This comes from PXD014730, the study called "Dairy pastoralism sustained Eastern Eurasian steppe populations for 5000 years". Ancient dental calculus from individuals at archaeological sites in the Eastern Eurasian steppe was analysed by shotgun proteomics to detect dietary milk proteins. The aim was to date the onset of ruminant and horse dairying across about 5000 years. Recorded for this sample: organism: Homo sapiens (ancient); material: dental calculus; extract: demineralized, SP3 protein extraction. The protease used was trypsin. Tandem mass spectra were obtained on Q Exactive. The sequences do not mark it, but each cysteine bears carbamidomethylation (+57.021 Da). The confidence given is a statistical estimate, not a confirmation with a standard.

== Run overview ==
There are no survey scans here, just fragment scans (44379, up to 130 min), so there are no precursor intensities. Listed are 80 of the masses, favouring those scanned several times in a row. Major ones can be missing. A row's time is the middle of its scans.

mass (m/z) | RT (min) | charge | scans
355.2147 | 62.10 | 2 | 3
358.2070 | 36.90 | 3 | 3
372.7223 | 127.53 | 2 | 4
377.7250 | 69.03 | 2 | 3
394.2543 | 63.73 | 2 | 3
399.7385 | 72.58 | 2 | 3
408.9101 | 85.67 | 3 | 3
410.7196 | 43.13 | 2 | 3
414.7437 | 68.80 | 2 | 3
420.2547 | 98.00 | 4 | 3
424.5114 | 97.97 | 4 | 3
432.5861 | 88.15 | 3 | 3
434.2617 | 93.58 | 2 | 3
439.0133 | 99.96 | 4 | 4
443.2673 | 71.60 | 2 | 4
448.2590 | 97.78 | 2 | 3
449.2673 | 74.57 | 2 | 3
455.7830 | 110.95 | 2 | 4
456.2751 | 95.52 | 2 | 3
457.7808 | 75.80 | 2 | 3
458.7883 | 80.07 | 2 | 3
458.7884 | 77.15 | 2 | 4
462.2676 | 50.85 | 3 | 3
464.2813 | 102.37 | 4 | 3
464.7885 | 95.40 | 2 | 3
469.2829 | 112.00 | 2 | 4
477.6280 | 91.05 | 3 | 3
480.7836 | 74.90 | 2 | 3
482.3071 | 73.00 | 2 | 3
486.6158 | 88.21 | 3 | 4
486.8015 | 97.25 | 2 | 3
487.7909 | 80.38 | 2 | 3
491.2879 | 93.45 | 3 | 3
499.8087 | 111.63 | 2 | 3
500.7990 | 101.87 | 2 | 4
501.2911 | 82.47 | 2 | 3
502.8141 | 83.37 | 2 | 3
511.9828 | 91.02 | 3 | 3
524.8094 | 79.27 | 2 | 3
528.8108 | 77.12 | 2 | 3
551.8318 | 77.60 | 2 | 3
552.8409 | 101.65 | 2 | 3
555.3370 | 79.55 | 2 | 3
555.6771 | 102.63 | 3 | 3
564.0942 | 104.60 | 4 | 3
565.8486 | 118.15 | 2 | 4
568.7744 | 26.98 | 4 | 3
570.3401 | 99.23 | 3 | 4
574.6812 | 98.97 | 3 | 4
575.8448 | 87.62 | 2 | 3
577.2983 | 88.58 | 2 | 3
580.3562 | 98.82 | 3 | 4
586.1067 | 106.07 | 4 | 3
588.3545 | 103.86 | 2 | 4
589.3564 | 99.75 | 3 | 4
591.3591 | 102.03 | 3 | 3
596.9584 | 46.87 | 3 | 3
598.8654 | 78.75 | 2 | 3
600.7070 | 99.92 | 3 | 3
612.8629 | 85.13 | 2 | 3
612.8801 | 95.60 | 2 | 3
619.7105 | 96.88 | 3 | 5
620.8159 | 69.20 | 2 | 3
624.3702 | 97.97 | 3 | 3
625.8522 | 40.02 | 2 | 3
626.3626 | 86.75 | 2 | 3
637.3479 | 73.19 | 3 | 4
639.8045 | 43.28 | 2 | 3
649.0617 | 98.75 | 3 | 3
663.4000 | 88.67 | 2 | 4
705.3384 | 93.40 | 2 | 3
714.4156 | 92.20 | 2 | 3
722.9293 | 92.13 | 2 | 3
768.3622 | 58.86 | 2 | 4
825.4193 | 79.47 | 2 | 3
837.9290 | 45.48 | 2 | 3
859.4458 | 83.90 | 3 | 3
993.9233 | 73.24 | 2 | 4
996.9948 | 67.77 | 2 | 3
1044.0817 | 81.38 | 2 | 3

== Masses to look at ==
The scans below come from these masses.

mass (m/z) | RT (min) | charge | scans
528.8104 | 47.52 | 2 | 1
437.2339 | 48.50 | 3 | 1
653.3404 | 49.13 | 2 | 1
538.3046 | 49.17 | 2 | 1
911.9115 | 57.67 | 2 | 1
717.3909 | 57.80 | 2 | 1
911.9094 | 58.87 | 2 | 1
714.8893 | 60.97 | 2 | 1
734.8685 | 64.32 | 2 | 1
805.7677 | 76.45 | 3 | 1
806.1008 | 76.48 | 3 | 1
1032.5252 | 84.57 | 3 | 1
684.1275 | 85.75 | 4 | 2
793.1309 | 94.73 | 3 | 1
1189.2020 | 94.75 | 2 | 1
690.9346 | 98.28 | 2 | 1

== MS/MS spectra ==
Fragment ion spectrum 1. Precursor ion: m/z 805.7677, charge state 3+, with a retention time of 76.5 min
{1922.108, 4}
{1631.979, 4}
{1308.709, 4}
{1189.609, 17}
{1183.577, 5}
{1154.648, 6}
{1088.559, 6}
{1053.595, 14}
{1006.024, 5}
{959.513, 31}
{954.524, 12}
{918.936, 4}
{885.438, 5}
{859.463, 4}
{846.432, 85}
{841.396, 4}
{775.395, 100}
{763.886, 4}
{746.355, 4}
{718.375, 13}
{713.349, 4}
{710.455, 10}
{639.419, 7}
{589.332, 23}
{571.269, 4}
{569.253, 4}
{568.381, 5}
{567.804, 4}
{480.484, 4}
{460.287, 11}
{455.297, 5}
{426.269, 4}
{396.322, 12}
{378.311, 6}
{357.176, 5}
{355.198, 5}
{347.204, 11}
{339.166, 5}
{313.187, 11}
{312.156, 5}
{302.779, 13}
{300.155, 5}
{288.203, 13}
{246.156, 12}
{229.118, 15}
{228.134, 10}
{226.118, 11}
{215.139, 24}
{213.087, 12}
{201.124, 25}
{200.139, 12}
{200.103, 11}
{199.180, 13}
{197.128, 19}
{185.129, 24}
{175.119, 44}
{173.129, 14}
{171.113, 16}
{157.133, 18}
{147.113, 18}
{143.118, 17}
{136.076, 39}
Identified fragments: 175.12 y1 | 246.16 y2 | 347.20 y3 | 460.29 y4 | 589.33 y5 | 718.38 y6 | 775.40 y7 | 846.43 y8 | 959.51 y9 | 1088.56 y10 | 1189.61 y11 | 200.14 b2 | 455.30 b5 | 568.38 b6 | 639.42 b7 | 710.46 b8 | 954.52 b10 | 1053.60 b11 | 1154.65 b12 | 1308.71 b14-H2O | 157.13 internal-LA-CO | 173.13 internal-VT-CO | 185.13 internal-LA | 197.13 internal-IT-H2O | 201.12 internal-VT | 215.14 internal-IT
Best hit: AKLAALAAEDVTATELAGEEITAR selected as M+1 - high, 99%

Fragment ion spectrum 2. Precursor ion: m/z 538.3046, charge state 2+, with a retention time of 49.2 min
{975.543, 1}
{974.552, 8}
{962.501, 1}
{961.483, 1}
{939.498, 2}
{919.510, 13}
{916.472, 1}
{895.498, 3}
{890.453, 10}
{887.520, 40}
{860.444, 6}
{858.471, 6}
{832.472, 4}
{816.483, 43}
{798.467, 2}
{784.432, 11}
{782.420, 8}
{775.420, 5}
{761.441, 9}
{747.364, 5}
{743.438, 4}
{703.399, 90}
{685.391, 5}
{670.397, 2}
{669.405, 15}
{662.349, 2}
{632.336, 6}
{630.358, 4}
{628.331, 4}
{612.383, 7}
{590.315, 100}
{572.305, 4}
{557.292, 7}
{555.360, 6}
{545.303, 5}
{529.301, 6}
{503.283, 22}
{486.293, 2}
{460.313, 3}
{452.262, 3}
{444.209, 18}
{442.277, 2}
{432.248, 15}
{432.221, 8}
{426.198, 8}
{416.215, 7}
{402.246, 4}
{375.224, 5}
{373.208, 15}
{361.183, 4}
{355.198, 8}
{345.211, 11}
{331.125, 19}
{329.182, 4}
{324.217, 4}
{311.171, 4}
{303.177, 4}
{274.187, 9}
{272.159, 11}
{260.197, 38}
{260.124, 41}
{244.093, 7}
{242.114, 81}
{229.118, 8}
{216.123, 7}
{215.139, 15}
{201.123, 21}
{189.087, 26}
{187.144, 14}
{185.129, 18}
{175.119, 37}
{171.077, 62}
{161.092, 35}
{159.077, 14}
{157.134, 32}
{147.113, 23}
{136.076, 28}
Identified fragments: 147.11 y1 | 260.20 y2 | 503.28 y5 | 590.32 y6 | 703.40 y7 | 816.48 y8 | 159.08 b2 | 260.12 b3 | 373.21 b4 | 486.29 b5 | 572.31 y6-H2O | 685.39 y7-H2O | 798.47 y8-H2O | 242.11 b3-H2O | 355.20 b4-H2O | 345.21 a4 | 529.30 prec-H2O²⁺ | 161.09 internal-ST-CO | 171.08 internal-ST-H2O | 187.14 internal-TL-CO | 189.09 internal-ST | 201.12 internal-LS | 215.14 internal-TL | 244.09 internal-DAG | 331.13 internal-SDAG
Best hit: ASTLLSDAGLK - fairly high, 95%

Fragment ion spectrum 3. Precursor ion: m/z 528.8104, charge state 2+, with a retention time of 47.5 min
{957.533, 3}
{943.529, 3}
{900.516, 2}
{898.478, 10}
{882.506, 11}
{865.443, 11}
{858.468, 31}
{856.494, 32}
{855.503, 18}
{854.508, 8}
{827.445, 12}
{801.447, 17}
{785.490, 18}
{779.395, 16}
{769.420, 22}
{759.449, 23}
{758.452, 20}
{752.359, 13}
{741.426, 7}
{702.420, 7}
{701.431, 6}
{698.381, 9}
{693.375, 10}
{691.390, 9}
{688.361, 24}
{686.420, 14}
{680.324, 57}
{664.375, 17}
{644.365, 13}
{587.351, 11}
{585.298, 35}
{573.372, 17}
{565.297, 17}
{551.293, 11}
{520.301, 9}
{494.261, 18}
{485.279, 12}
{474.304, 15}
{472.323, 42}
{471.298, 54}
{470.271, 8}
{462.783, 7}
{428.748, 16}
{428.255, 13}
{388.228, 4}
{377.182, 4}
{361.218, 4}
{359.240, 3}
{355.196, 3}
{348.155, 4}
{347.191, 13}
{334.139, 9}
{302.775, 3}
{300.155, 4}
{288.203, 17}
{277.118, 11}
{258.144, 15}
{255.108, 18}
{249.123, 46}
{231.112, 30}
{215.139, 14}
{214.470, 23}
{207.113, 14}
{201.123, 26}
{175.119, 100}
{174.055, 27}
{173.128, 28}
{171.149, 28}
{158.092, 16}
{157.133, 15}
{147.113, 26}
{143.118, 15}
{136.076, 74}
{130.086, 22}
Identified fragments: 175.12 y1 | 288.20 y2 | 359.24 y3 | 472.32 y4 | 587.35 y5 | 686.42 y6 | 785.49 y7 | 471.30 y8²⁺ | 470.27 b4 | 585.30 b5 | 698.38 b6 | 769.42 b7 | 882.51 b8 | 158.09 y1-NH3 | 462.78 y8-NH3²⁺ | 255.11 b2-NH3 | 741.43 a7 | 854.51 a8 | 520.30 prec-NH3²⁺ | 300.16 internal-DLA
Best hit: DRVVDLALR - high, 99%

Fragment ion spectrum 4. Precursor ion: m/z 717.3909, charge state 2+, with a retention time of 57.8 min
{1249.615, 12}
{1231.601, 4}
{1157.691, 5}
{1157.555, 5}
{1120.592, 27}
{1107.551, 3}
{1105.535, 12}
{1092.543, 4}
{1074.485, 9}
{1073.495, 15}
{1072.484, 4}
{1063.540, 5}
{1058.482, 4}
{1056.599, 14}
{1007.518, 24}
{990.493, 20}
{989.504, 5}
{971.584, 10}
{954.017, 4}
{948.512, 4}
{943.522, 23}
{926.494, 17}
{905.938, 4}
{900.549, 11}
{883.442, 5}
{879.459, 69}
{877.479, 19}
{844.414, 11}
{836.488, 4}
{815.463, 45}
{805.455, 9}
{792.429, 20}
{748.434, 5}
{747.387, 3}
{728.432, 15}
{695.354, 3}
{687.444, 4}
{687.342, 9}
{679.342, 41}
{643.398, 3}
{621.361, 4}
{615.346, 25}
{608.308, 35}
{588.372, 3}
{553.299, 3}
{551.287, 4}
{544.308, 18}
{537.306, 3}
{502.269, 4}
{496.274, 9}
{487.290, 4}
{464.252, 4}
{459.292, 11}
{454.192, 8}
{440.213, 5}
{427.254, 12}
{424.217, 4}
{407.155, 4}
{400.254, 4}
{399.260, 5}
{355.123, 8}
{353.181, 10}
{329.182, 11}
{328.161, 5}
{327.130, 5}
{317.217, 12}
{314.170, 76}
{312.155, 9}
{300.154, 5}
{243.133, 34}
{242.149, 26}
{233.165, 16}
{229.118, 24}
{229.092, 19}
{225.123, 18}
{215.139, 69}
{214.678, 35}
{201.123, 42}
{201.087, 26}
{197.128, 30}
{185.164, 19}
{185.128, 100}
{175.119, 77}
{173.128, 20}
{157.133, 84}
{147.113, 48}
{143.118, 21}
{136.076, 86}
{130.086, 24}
Identified fragments: 147.11 y1 | 317.22 y3 | 464.25 y4 | 551.29 y5 | 608.31 y6 | 679.34 y7 | 792.43 y8 | 879.46 y9 | 1007.52 y10 | 1120.59 y11 | 185.13 b2 | 314.17 b3 | 427.25 b4 | 130.09 y1-NH3 | 400.25 y4-CH4SO | 487.29 y5-CH4SO | 544.31 y6-CH4SO | 615.35 y7-CH4SO | 728.43 y8-CH4SO | 815.46 y9-CH4SO | 943.52 y10-CH4SO | 989.50 y10-H2O | 990.49 y10-NH3 | 1056.60 y11-CH4SO | 537.31 b5-H2O | 1157.56 b12-NH3 | 157.13 a2 | 399.26 a4 | 242.15 internal-LAG | 329.18 internal-LQS
Best hit: LAELQSLAGSM[Oxidation]GLK - high, 99%

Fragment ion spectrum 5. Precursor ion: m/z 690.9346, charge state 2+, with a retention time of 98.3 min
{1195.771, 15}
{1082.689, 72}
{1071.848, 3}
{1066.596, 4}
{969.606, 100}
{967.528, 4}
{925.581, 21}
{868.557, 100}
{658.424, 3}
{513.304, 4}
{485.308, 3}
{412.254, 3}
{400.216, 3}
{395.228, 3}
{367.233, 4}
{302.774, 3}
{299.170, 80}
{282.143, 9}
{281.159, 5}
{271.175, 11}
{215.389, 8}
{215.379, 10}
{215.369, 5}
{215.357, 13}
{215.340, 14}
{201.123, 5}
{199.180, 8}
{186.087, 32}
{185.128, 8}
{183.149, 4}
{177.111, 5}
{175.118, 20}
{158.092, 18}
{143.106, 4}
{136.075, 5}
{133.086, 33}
Identified fragments: 175.12 y1 | 658.42 y6 | 868.56 y8 | 969.61 y9 | 485.31 y9²⁺ | 1082.69 y10 | 1195.77 y11 | 186.09 b2 | 299.17 b3 | 412.25 b4 | 513.30 b5 | 281.16 b3-H2O | 282.14 b3-NH3 | 395.23 b4-NH3 | 158.09 a2 | 271.18 a3 | 185.13 internal-AL | 201.12 internal-TV
Best hit: NALITPLTVLGLR - very low, 35%; alternatively NALITPITVIGLR - very low, 30%; alternatively NALITPITVLGLR - very low, 30%

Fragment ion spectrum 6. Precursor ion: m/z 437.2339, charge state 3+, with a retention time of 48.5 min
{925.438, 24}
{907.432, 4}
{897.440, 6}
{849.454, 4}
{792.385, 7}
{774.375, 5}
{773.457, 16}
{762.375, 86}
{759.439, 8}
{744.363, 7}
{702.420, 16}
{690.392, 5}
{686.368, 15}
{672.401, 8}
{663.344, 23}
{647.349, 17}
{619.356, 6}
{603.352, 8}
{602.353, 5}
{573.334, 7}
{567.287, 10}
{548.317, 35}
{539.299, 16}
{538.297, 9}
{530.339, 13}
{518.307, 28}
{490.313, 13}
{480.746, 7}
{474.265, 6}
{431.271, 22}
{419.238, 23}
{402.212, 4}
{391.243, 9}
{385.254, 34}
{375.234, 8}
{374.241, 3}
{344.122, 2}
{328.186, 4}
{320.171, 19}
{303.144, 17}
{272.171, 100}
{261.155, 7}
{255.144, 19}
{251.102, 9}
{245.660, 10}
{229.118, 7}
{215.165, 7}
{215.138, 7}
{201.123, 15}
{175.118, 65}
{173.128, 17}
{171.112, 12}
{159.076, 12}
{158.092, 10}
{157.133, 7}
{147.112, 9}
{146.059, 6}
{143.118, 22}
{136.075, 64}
Identified fragments: 175.12 y1 | 272.17 y2 | 385.25 y3 | 548.32 y4 | 663.34 y5 | 792.39 y6 | 320.17 b2 | 419.24 b3 | 518.31 b4 | 647.35 b5 | 762.38 b6 | 925.44 b7 | 158.09 y1-NH3 | 255.14 y2-NH3 | 774.38 y6-H2O | 303.14 b2-NH3 | 402.21 b3-NH3 | 744.36 b6-H2O | 907.43 b7-H2O | 391.24 a3 | 490.31 a4 | 619.36 a5 | 897.44 a7 | 201.12 internal-VE-CO | 229.12 internal-VE | 328.19 internal-VVE | 136.08 imm. Y
Best hit: YRVVEDYIPR - high, 99%

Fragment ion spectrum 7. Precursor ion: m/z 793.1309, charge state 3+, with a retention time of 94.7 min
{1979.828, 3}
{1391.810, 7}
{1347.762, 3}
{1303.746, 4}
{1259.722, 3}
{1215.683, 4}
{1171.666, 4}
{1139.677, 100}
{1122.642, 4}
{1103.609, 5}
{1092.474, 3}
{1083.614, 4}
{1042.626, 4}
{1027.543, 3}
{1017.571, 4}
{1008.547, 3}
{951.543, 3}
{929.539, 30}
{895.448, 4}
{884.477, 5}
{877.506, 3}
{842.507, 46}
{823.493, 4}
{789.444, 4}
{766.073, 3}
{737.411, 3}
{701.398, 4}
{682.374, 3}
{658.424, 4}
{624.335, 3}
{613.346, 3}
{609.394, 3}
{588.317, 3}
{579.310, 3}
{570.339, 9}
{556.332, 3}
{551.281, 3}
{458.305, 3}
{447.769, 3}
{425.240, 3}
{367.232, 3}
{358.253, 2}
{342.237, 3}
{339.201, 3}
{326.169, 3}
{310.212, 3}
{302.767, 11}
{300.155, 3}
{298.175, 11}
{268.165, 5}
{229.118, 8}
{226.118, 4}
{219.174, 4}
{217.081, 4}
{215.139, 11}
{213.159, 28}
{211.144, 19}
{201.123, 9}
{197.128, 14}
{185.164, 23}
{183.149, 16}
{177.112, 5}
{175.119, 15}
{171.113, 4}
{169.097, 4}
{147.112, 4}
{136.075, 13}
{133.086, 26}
Identified fragments: 175.12 y1 | 458.31 y4 | 658.42 y6 | 842.51 y8 | 929.54 y9 | 1042.63 y10 | 1139.68 y11 | 570.34 y11²⁺ | 213.16 b2 | 556.33 b5 | 823.49 b8 | 951.54 b10 | 1122.64 y11-NH3 | 1017.57 y21-H2O²⁺ | 185.16 a2 | 171.11 internal-IG | 183.15 internal-PL-CO | 197.13 internal-VP | 201.12 internal-TV | 211.14 internal-PL | 215.14 internal-IT | 268.17 internal-GPL | 298.18 internal-TVP | 310.21 internal-VPL | 339.20 internal-GPLA
Best hit: LVITEGPLAGSTVPLSPSSIIIGR - high, 99%

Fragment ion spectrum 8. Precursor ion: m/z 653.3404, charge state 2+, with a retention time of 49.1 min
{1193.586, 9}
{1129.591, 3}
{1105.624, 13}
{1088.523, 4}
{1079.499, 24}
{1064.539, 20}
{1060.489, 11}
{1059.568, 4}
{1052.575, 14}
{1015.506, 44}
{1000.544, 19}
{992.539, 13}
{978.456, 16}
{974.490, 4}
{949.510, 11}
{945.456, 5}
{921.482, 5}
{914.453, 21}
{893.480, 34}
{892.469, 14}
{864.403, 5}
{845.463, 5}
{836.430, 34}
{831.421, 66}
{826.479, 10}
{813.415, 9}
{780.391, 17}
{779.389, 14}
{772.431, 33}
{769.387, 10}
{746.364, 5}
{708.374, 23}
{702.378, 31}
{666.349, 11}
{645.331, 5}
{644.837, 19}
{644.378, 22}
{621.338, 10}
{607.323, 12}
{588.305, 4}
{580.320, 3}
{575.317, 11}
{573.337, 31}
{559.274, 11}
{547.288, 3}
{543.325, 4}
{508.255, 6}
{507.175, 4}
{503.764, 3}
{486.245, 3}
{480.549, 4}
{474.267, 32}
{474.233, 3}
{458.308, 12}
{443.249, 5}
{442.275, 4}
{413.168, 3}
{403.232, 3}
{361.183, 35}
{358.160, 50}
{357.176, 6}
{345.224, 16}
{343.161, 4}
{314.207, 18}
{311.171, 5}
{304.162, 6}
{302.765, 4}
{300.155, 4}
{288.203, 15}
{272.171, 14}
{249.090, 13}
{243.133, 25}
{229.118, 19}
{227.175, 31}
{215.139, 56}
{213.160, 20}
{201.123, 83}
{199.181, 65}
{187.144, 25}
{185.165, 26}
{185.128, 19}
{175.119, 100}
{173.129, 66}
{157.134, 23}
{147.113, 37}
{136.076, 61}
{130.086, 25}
Identified fragments: nothing assigned
Best hit: not identified

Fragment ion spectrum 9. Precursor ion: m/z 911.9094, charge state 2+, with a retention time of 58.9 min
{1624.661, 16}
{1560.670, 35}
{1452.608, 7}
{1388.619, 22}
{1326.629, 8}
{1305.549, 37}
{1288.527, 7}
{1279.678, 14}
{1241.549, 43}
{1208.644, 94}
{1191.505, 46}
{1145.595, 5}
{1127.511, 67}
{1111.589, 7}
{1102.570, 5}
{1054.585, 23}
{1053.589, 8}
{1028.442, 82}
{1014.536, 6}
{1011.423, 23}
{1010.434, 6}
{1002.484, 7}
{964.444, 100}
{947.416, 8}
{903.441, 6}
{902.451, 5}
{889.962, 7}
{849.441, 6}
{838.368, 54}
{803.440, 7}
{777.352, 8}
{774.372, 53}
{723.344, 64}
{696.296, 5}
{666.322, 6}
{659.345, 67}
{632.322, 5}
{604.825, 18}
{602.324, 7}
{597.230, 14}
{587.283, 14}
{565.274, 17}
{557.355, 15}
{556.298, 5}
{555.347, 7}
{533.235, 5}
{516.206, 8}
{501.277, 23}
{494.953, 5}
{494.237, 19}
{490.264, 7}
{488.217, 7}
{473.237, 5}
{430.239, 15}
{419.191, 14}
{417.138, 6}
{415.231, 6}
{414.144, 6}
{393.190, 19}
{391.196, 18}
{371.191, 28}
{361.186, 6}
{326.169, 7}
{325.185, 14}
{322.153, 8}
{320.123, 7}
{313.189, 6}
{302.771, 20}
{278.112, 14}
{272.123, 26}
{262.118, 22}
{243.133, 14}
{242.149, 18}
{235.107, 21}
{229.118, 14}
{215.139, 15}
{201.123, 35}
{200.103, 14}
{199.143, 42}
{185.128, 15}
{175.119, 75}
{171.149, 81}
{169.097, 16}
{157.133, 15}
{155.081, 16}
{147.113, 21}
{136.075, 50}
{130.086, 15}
Identified fragments: 175.12 y1 | 322.15 y2 | 393.19 y3 | 494.24 y4 | 565.27 y5 | 666.32 y6 | 723.34 y7 | 838.37 y8 | 1028.44 y9 | 1191.51 y10 | 1305.55 y11 | 1452.61 y12 | 1624.66 y14 | 199.14 b2 | 371.19 b4 | 430.24 y4-CH4SO | 501.28 y5-CH4SO | 602.32 y6-CH4SO | 659.35 y7-CH4SO | 774.37 y8-CH4SO | 964.44 y9-CH4SO | 1010.43 y9-H2O | 1011.42 y9-NH3 | 1127.51 y10-CH4SO | 1241.55 y11-CH4SO | 1288.53 y11-NH3 | 1388.62 y12-CH4SO | 1560.67 y14-CH4SO | 777.35 b7-H2O | 171.15 a2 | 272.12 internal-VGD | 320.12 internal-GDF | 419.19 internal-VGDF | 136.08 imm. Y
Best hit: VVGDFNYW[Trp->Kynurenin]DGTATAM[Oxidation]R - fairly high, 90%

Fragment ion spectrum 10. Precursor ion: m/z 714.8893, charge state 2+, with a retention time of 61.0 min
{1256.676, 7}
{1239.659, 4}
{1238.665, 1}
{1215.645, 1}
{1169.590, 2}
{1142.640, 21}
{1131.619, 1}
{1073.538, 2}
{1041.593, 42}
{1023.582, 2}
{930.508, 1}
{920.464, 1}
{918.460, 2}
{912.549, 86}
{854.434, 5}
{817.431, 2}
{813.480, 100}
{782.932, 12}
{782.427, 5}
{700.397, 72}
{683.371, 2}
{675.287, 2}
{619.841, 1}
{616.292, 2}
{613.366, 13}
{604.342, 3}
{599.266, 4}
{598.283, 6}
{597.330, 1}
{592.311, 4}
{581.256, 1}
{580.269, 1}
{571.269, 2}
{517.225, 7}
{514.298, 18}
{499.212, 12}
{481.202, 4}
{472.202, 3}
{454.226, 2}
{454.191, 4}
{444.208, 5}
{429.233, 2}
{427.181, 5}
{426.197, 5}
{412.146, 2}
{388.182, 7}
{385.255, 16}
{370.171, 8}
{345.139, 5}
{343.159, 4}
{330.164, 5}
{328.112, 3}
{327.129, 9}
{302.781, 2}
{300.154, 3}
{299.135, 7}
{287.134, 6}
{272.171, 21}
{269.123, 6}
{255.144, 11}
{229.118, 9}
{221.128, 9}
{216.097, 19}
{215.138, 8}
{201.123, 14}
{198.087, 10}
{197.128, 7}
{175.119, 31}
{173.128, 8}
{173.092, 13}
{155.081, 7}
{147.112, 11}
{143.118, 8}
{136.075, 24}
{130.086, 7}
Identified fragments: 175.12 y1 | 272.17 y2 | 385.26 y3 | 514.30 y4 | 813.48 y7 | 1142.64 y10 | 1256.68 y11 | 173.09 b2 | 287.13 b3 | 616.29 b6 | 255.14 y2-NH3 | 1238.67 y11-H2O | 1239.66 y11-NH3 | 619.84 y11-H2O²⁺ | 155.08 b2-H2O | 269.12 b3-H2O | 598.28 b6-H2O | 599.27 b6-NH3 | 330.16 internal-SEI | 429.23 internal-SEIV | 444.21 internal-NSEI
Best hit: ATNSEIVSIELPR - high, 98%

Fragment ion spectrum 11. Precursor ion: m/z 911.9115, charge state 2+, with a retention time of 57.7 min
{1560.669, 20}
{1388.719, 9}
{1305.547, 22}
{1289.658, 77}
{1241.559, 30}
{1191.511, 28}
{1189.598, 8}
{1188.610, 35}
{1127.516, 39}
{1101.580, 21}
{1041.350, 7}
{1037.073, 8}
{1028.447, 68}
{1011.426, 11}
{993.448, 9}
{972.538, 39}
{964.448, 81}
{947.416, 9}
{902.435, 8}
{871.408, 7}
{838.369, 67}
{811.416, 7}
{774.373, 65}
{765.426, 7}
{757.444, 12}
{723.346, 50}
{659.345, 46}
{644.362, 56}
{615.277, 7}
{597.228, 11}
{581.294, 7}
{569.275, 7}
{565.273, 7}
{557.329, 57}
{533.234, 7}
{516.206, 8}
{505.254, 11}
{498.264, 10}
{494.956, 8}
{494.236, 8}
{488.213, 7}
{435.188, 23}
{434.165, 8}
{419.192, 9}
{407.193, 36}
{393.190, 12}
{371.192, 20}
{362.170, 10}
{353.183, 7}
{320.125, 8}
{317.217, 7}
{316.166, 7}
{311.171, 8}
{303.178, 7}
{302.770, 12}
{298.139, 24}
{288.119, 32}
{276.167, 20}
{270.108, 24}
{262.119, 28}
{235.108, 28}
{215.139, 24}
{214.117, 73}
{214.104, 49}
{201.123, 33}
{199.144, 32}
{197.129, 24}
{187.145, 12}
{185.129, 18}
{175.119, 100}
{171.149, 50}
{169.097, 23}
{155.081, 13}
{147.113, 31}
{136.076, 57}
Same precursor as scan 9. The peaks in common include scan 9's y3, y4, y5, y7, y8, y9, y10 and y11.
Identified fragments: 175.12 y1 | 393.19 y3 | 494.24 y4 | 565.27 y5 | 723.35 y7 | 838.37 y8 | 1028.45 y9 | 1191.51 y10 | 1305.55 y11 | 199.14 b2 | 371.19 b4 | 659.35 y7-CH4SO | 774.37 y8-CH4SO | 964.45 y9-CH4SO | 1011.43 y9-NH3 | 1127.52 y10-CH4SO | 1241.56 y11-CH4SO | 1560.67 y14-CH4SO | 353.18 b4-H2O | 615.28 b6-NH3 | 171.15 a2 | 320.13 internal-GDF | 419.19 internal-VGDF | 434.17 internal-GDFN | 136.08 imm. Y
Best hit: VVGDFNYW[Trp->Kynurenin]DGTATAM[Oxidation]R - fairly high, 90%

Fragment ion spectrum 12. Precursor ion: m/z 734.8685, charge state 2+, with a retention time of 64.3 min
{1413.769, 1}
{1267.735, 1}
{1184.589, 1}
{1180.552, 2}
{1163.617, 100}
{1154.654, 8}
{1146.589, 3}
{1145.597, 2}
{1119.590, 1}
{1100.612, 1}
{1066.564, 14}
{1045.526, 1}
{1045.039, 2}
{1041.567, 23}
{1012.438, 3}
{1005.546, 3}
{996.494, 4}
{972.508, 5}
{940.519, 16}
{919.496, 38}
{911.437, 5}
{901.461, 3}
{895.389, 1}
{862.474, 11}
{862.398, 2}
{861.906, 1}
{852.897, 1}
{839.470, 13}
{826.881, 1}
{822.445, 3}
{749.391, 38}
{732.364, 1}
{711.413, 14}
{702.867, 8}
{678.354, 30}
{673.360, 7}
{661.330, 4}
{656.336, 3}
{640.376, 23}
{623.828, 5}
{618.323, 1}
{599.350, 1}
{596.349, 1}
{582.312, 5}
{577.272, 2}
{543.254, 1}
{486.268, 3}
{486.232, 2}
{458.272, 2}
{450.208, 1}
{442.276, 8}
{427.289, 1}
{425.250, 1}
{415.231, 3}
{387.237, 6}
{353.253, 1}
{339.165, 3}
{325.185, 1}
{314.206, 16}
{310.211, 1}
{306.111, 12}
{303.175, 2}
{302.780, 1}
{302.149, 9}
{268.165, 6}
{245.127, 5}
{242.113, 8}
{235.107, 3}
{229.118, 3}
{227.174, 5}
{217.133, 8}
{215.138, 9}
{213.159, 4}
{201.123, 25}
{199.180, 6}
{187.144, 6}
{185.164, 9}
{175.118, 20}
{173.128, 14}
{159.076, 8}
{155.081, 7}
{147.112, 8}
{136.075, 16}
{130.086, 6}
Identified fragments: 175.12 y1 | 678.35 y6 | 749.39 y7 | 862.47 y8 | 919.50 y9 | 1066.56 y10 | 1163.62 y11 | 582.31 y11²⁺ | 306.11 b3 | 661.33 y6-NH3 | 732.36 y7-NH3 | 1145.60 y11-H2O | 1146.59 y11-NH3 | 159.08 internal-TG | 217.13 internal-PF-CO | 245.13 internal-PF | 302.15 internal-PFG | 415.23 internal-PFGI | 486.27 internal-PFGIA
Best hit: SSMPFGIAPTGFTR - high, 99%

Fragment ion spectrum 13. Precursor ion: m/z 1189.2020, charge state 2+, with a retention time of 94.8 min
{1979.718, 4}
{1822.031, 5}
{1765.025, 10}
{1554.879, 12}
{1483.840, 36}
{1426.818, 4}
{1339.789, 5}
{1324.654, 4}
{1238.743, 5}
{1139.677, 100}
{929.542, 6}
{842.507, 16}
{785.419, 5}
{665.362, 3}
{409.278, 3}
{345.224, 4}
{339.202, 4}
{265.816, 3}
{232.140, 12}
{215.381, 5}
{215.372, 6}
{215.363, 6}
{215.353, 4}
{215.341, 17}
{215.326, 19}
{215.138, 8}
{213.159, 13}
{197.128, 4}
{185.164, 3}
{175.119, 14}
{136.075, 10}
Same neutral mass as scan 7, at another charge and at about the same time. Shared peaks include scan 7's b2, y1, y8, y9 and y11.
Identified fragments: 175.12 y1 | 232.14 y2 | 345.22 y3 | 842.51 y8 | 929.54 y9 | 1139.68 y11 | 1238.74 y12 | 1339.79 y13 | 1426.82 y14 | 1483.84 y15 | 1554.88 y16 | 1765.03 y18 | 1822.03 y19 | 213.16 b2 | 409.28 b4-H2O | 185.16 a2 | 197.13 internal-VP | 215.14 internal-IT | 339.20 internal-GPLA
Best hit: LVITEGPLAGSTVPLSPSSIIIGR - fairly high, 90%

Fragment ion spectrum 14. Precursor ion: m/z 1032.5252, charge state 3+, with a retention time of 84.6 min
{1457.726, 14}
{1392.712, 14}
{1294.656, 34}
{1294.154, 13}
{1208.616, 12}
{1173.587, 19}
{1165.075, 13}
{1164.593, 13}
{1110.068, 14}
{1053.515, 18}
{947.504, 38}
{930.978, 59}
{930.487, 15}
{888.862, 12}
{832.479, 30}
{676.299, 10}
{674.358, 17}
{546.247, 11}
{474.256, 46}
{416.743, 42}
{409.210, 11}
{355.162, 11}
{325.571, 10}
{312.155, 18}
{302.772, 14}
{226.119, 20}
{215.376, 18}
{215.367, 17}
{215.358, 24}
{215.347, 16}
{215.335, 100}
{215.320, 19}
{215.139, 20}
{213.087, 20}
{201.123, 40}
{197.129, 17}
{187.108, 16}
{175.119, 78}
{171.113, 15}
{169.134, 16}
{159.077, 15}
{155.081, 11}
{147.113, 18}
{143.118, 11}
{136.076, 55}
Identified fragments: 175.12 y1 | 832.48 y7 | 416.74 y7²⁺ | 947.50 y8 | 474.26 y8²⁺ | 674.36 y12²⁺ | 930.98 y17²⁺ | 1173.59 y21²⁺ | 1294.66 y23²⁺ | 1392.71 y25²⁺ | 197.13 b2 | 312.16 b3 | 409.21 b4 | 930.49 y8-NH3 | 1165.08 y21-NH3²⁺ | 169.13 a2 | 187.11 internal-VS | 201.12 internal-SL | 213.09 internal-PD
Best hit: VPDPVLQ[Deamidated]QLEDPTSLDVSVN[Deamidated]DAFRPVSR - low, 55%; alternatively VPDPVLQQLEDPTSLDVSVN[Deamidated]DAFRPVSR selected as M+1 - very low, 25%; alternatively something unlisted - very low, 20%

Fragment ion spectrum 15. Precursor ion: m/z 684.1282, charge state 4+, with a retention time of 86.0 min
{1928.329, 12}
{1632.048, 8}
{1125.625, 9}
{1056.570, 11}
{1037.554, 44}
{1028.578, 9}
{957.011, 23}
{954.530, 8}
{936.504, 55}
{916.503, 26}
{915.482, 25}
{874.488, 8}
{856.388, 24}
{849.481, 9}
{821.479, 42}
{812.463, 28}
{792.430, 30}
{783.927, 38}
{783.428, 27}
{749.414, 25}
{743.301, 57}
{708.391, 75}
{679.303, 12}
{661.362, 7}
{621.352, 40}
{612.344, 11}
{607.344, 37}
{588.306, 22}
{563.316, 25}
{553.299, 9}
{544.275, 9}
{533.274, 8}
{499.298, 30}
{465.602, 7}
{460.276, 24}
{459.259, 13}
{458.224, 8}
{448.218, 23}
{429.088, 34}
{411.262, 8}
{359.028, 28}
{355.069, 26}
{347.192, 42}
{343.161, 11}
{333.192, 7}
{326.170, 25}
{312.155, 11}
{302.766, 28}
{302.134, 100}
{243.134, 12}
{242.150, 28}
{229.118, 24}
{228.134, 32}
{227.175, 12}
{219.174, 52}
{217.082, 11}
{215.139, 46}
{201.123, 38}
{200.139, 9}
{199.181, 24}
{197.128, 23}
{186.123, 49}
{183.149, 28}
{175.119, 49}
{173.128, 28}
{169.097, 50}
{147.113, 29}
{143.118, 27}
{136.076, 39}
Identified fragments: 147.11 y1 | 347.19 y3 | 460.28 y4 | 607.34 y5 | 708.39 y6 | 821.48 y7 | 936.50 y8 | 1037.55 y9 | 186.12 b2 | 333.19 b3 | 448.22 b4 | 621.35 b12²⁺ | 792.43 b16²⁺ | 957.01 b19²⁺ | 169.10 b2-NH3 | 612.34 b12-H2O²⁺ | 661.36 b13-NH3²⁺ | 783.43 b16-H2O²⁺ | 242.15 internal-GLA | 343.16 internal-PTGS | 783.93 b16-H2O²⁺+i
Best hit: GKFDGLAVRVPTPTGSLTDLTFIAEK - high, 99%

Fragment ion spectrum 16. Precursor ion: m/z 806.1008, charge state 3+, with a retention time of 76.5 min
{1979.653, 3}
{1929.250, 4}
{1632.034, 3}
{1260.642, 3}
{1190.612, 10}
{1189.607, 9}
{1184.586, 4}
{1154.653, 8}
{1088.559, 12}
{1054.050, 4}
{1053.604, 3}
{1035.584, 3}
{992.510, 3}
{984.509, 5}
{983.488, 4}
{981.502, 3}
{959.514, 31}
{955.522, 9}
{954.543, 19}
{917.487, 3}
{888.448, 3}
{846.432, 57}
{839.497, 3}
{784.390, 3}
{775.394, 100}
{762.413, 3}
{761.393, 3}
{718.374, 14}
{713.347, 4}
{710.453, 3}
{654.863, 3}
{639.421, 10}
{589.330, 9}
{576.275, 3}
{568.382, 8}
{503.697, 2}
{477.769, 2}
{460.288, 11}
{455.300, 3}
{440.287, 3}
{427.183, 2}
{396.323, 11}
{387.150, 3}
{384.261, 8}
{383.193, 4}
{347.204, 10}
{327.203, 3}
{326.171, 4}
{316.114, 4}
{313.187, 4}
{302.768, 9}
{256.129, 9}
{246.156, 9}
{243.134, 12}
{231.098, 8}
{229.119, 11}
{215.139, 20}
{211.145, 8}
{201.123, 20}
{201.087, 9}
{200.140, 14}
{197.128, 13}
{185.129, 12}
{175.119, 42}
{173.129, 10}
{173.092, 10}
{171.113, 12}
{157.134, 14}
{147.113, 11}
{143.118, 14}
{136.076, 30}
Identified fragments: 175.12 y1 | 246.16 y2 | 347.20 y3 | 460.29 y4 | 589.33 y5 | 718.37 y6 | 775.39 y7 | 846.43 y8 | 959.51 y9 | 1088.56 y10 | 1189.61 y11 | 1260.64 y12 | 888.45 y17²⁺ | 200.14 b2 | 384.26 b4 | 455.30 b5 | 568.38 b6 | 639.42 b7 | 710.45 b8 | 839.50 b9 | 477.77 b10²⁺ | 1053.60 b11 | 1154.65 b12 | 1035.58 b11-H2O | 654.86 b14-H2O²⁺ | 157.13 internal-LA-CO | 173.09 internal-TA | 173.13 internal-VT-CO | 185.13 internal-LA | 197.13 internal-IT-H2O | 201.09 internal-AE | 201.12 internal-VT | 215.14 internal-IT | 231.10 internal-TE | 243.13 internal-EL | 316.11 internal-AED | 327.20 internal-AALA | 387.15 internal-AAED | 1190.61 y11+i
Best hit: AKLAALAAEDVTATELAGEEITAR selected as M+2 - high, 99%

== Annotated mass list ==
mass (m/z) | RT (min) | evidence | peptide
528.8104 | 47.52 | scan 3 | DRVVDLALR
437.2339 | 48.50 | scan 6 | YRVVEDYIPR
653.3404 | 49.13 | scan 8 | not assigned
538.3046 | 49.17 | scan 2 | ASTLLSDAGLK
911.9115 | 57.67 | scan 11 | VVGDFNYW[Trp->Kynurenin]DGTATAM[Oxidation]R
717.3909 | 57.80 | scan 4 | LAELQSLAGSM[Oxidation]GLK
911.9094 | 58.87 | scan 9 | VVGDFNYW[Trp->Kynurenin]DGTATAM[Oxidation]R
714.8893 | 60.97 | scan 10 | ATNSEIVSIELPR
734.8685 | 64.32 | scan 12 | SSMPFGIAPTGFTR
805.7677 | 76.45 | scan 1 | AKLAALAAEDVTATELAGEEITAR selected as M+1
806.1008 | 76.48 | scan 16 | AKLAALAAEDVTATELAGEEITAR selected as M+2
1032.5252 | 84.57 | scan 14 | VPDPVLQ[Deamidated]QLEDPTSLDVSVN[Deamidated]DAFRPVSR (uncertain)
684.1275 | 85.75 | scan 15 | GKFDGLAVRVPTPTGSLTDLTFIAEK
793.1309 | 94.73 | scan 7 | LVITEGPLAGSTVPLSPSSIIIGR
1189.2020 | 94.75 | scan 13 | LVITEGPLAGSTVPLSPSSIIIGR
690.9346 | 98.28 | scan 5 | NALITPLTVLGLR (I or L uncertain)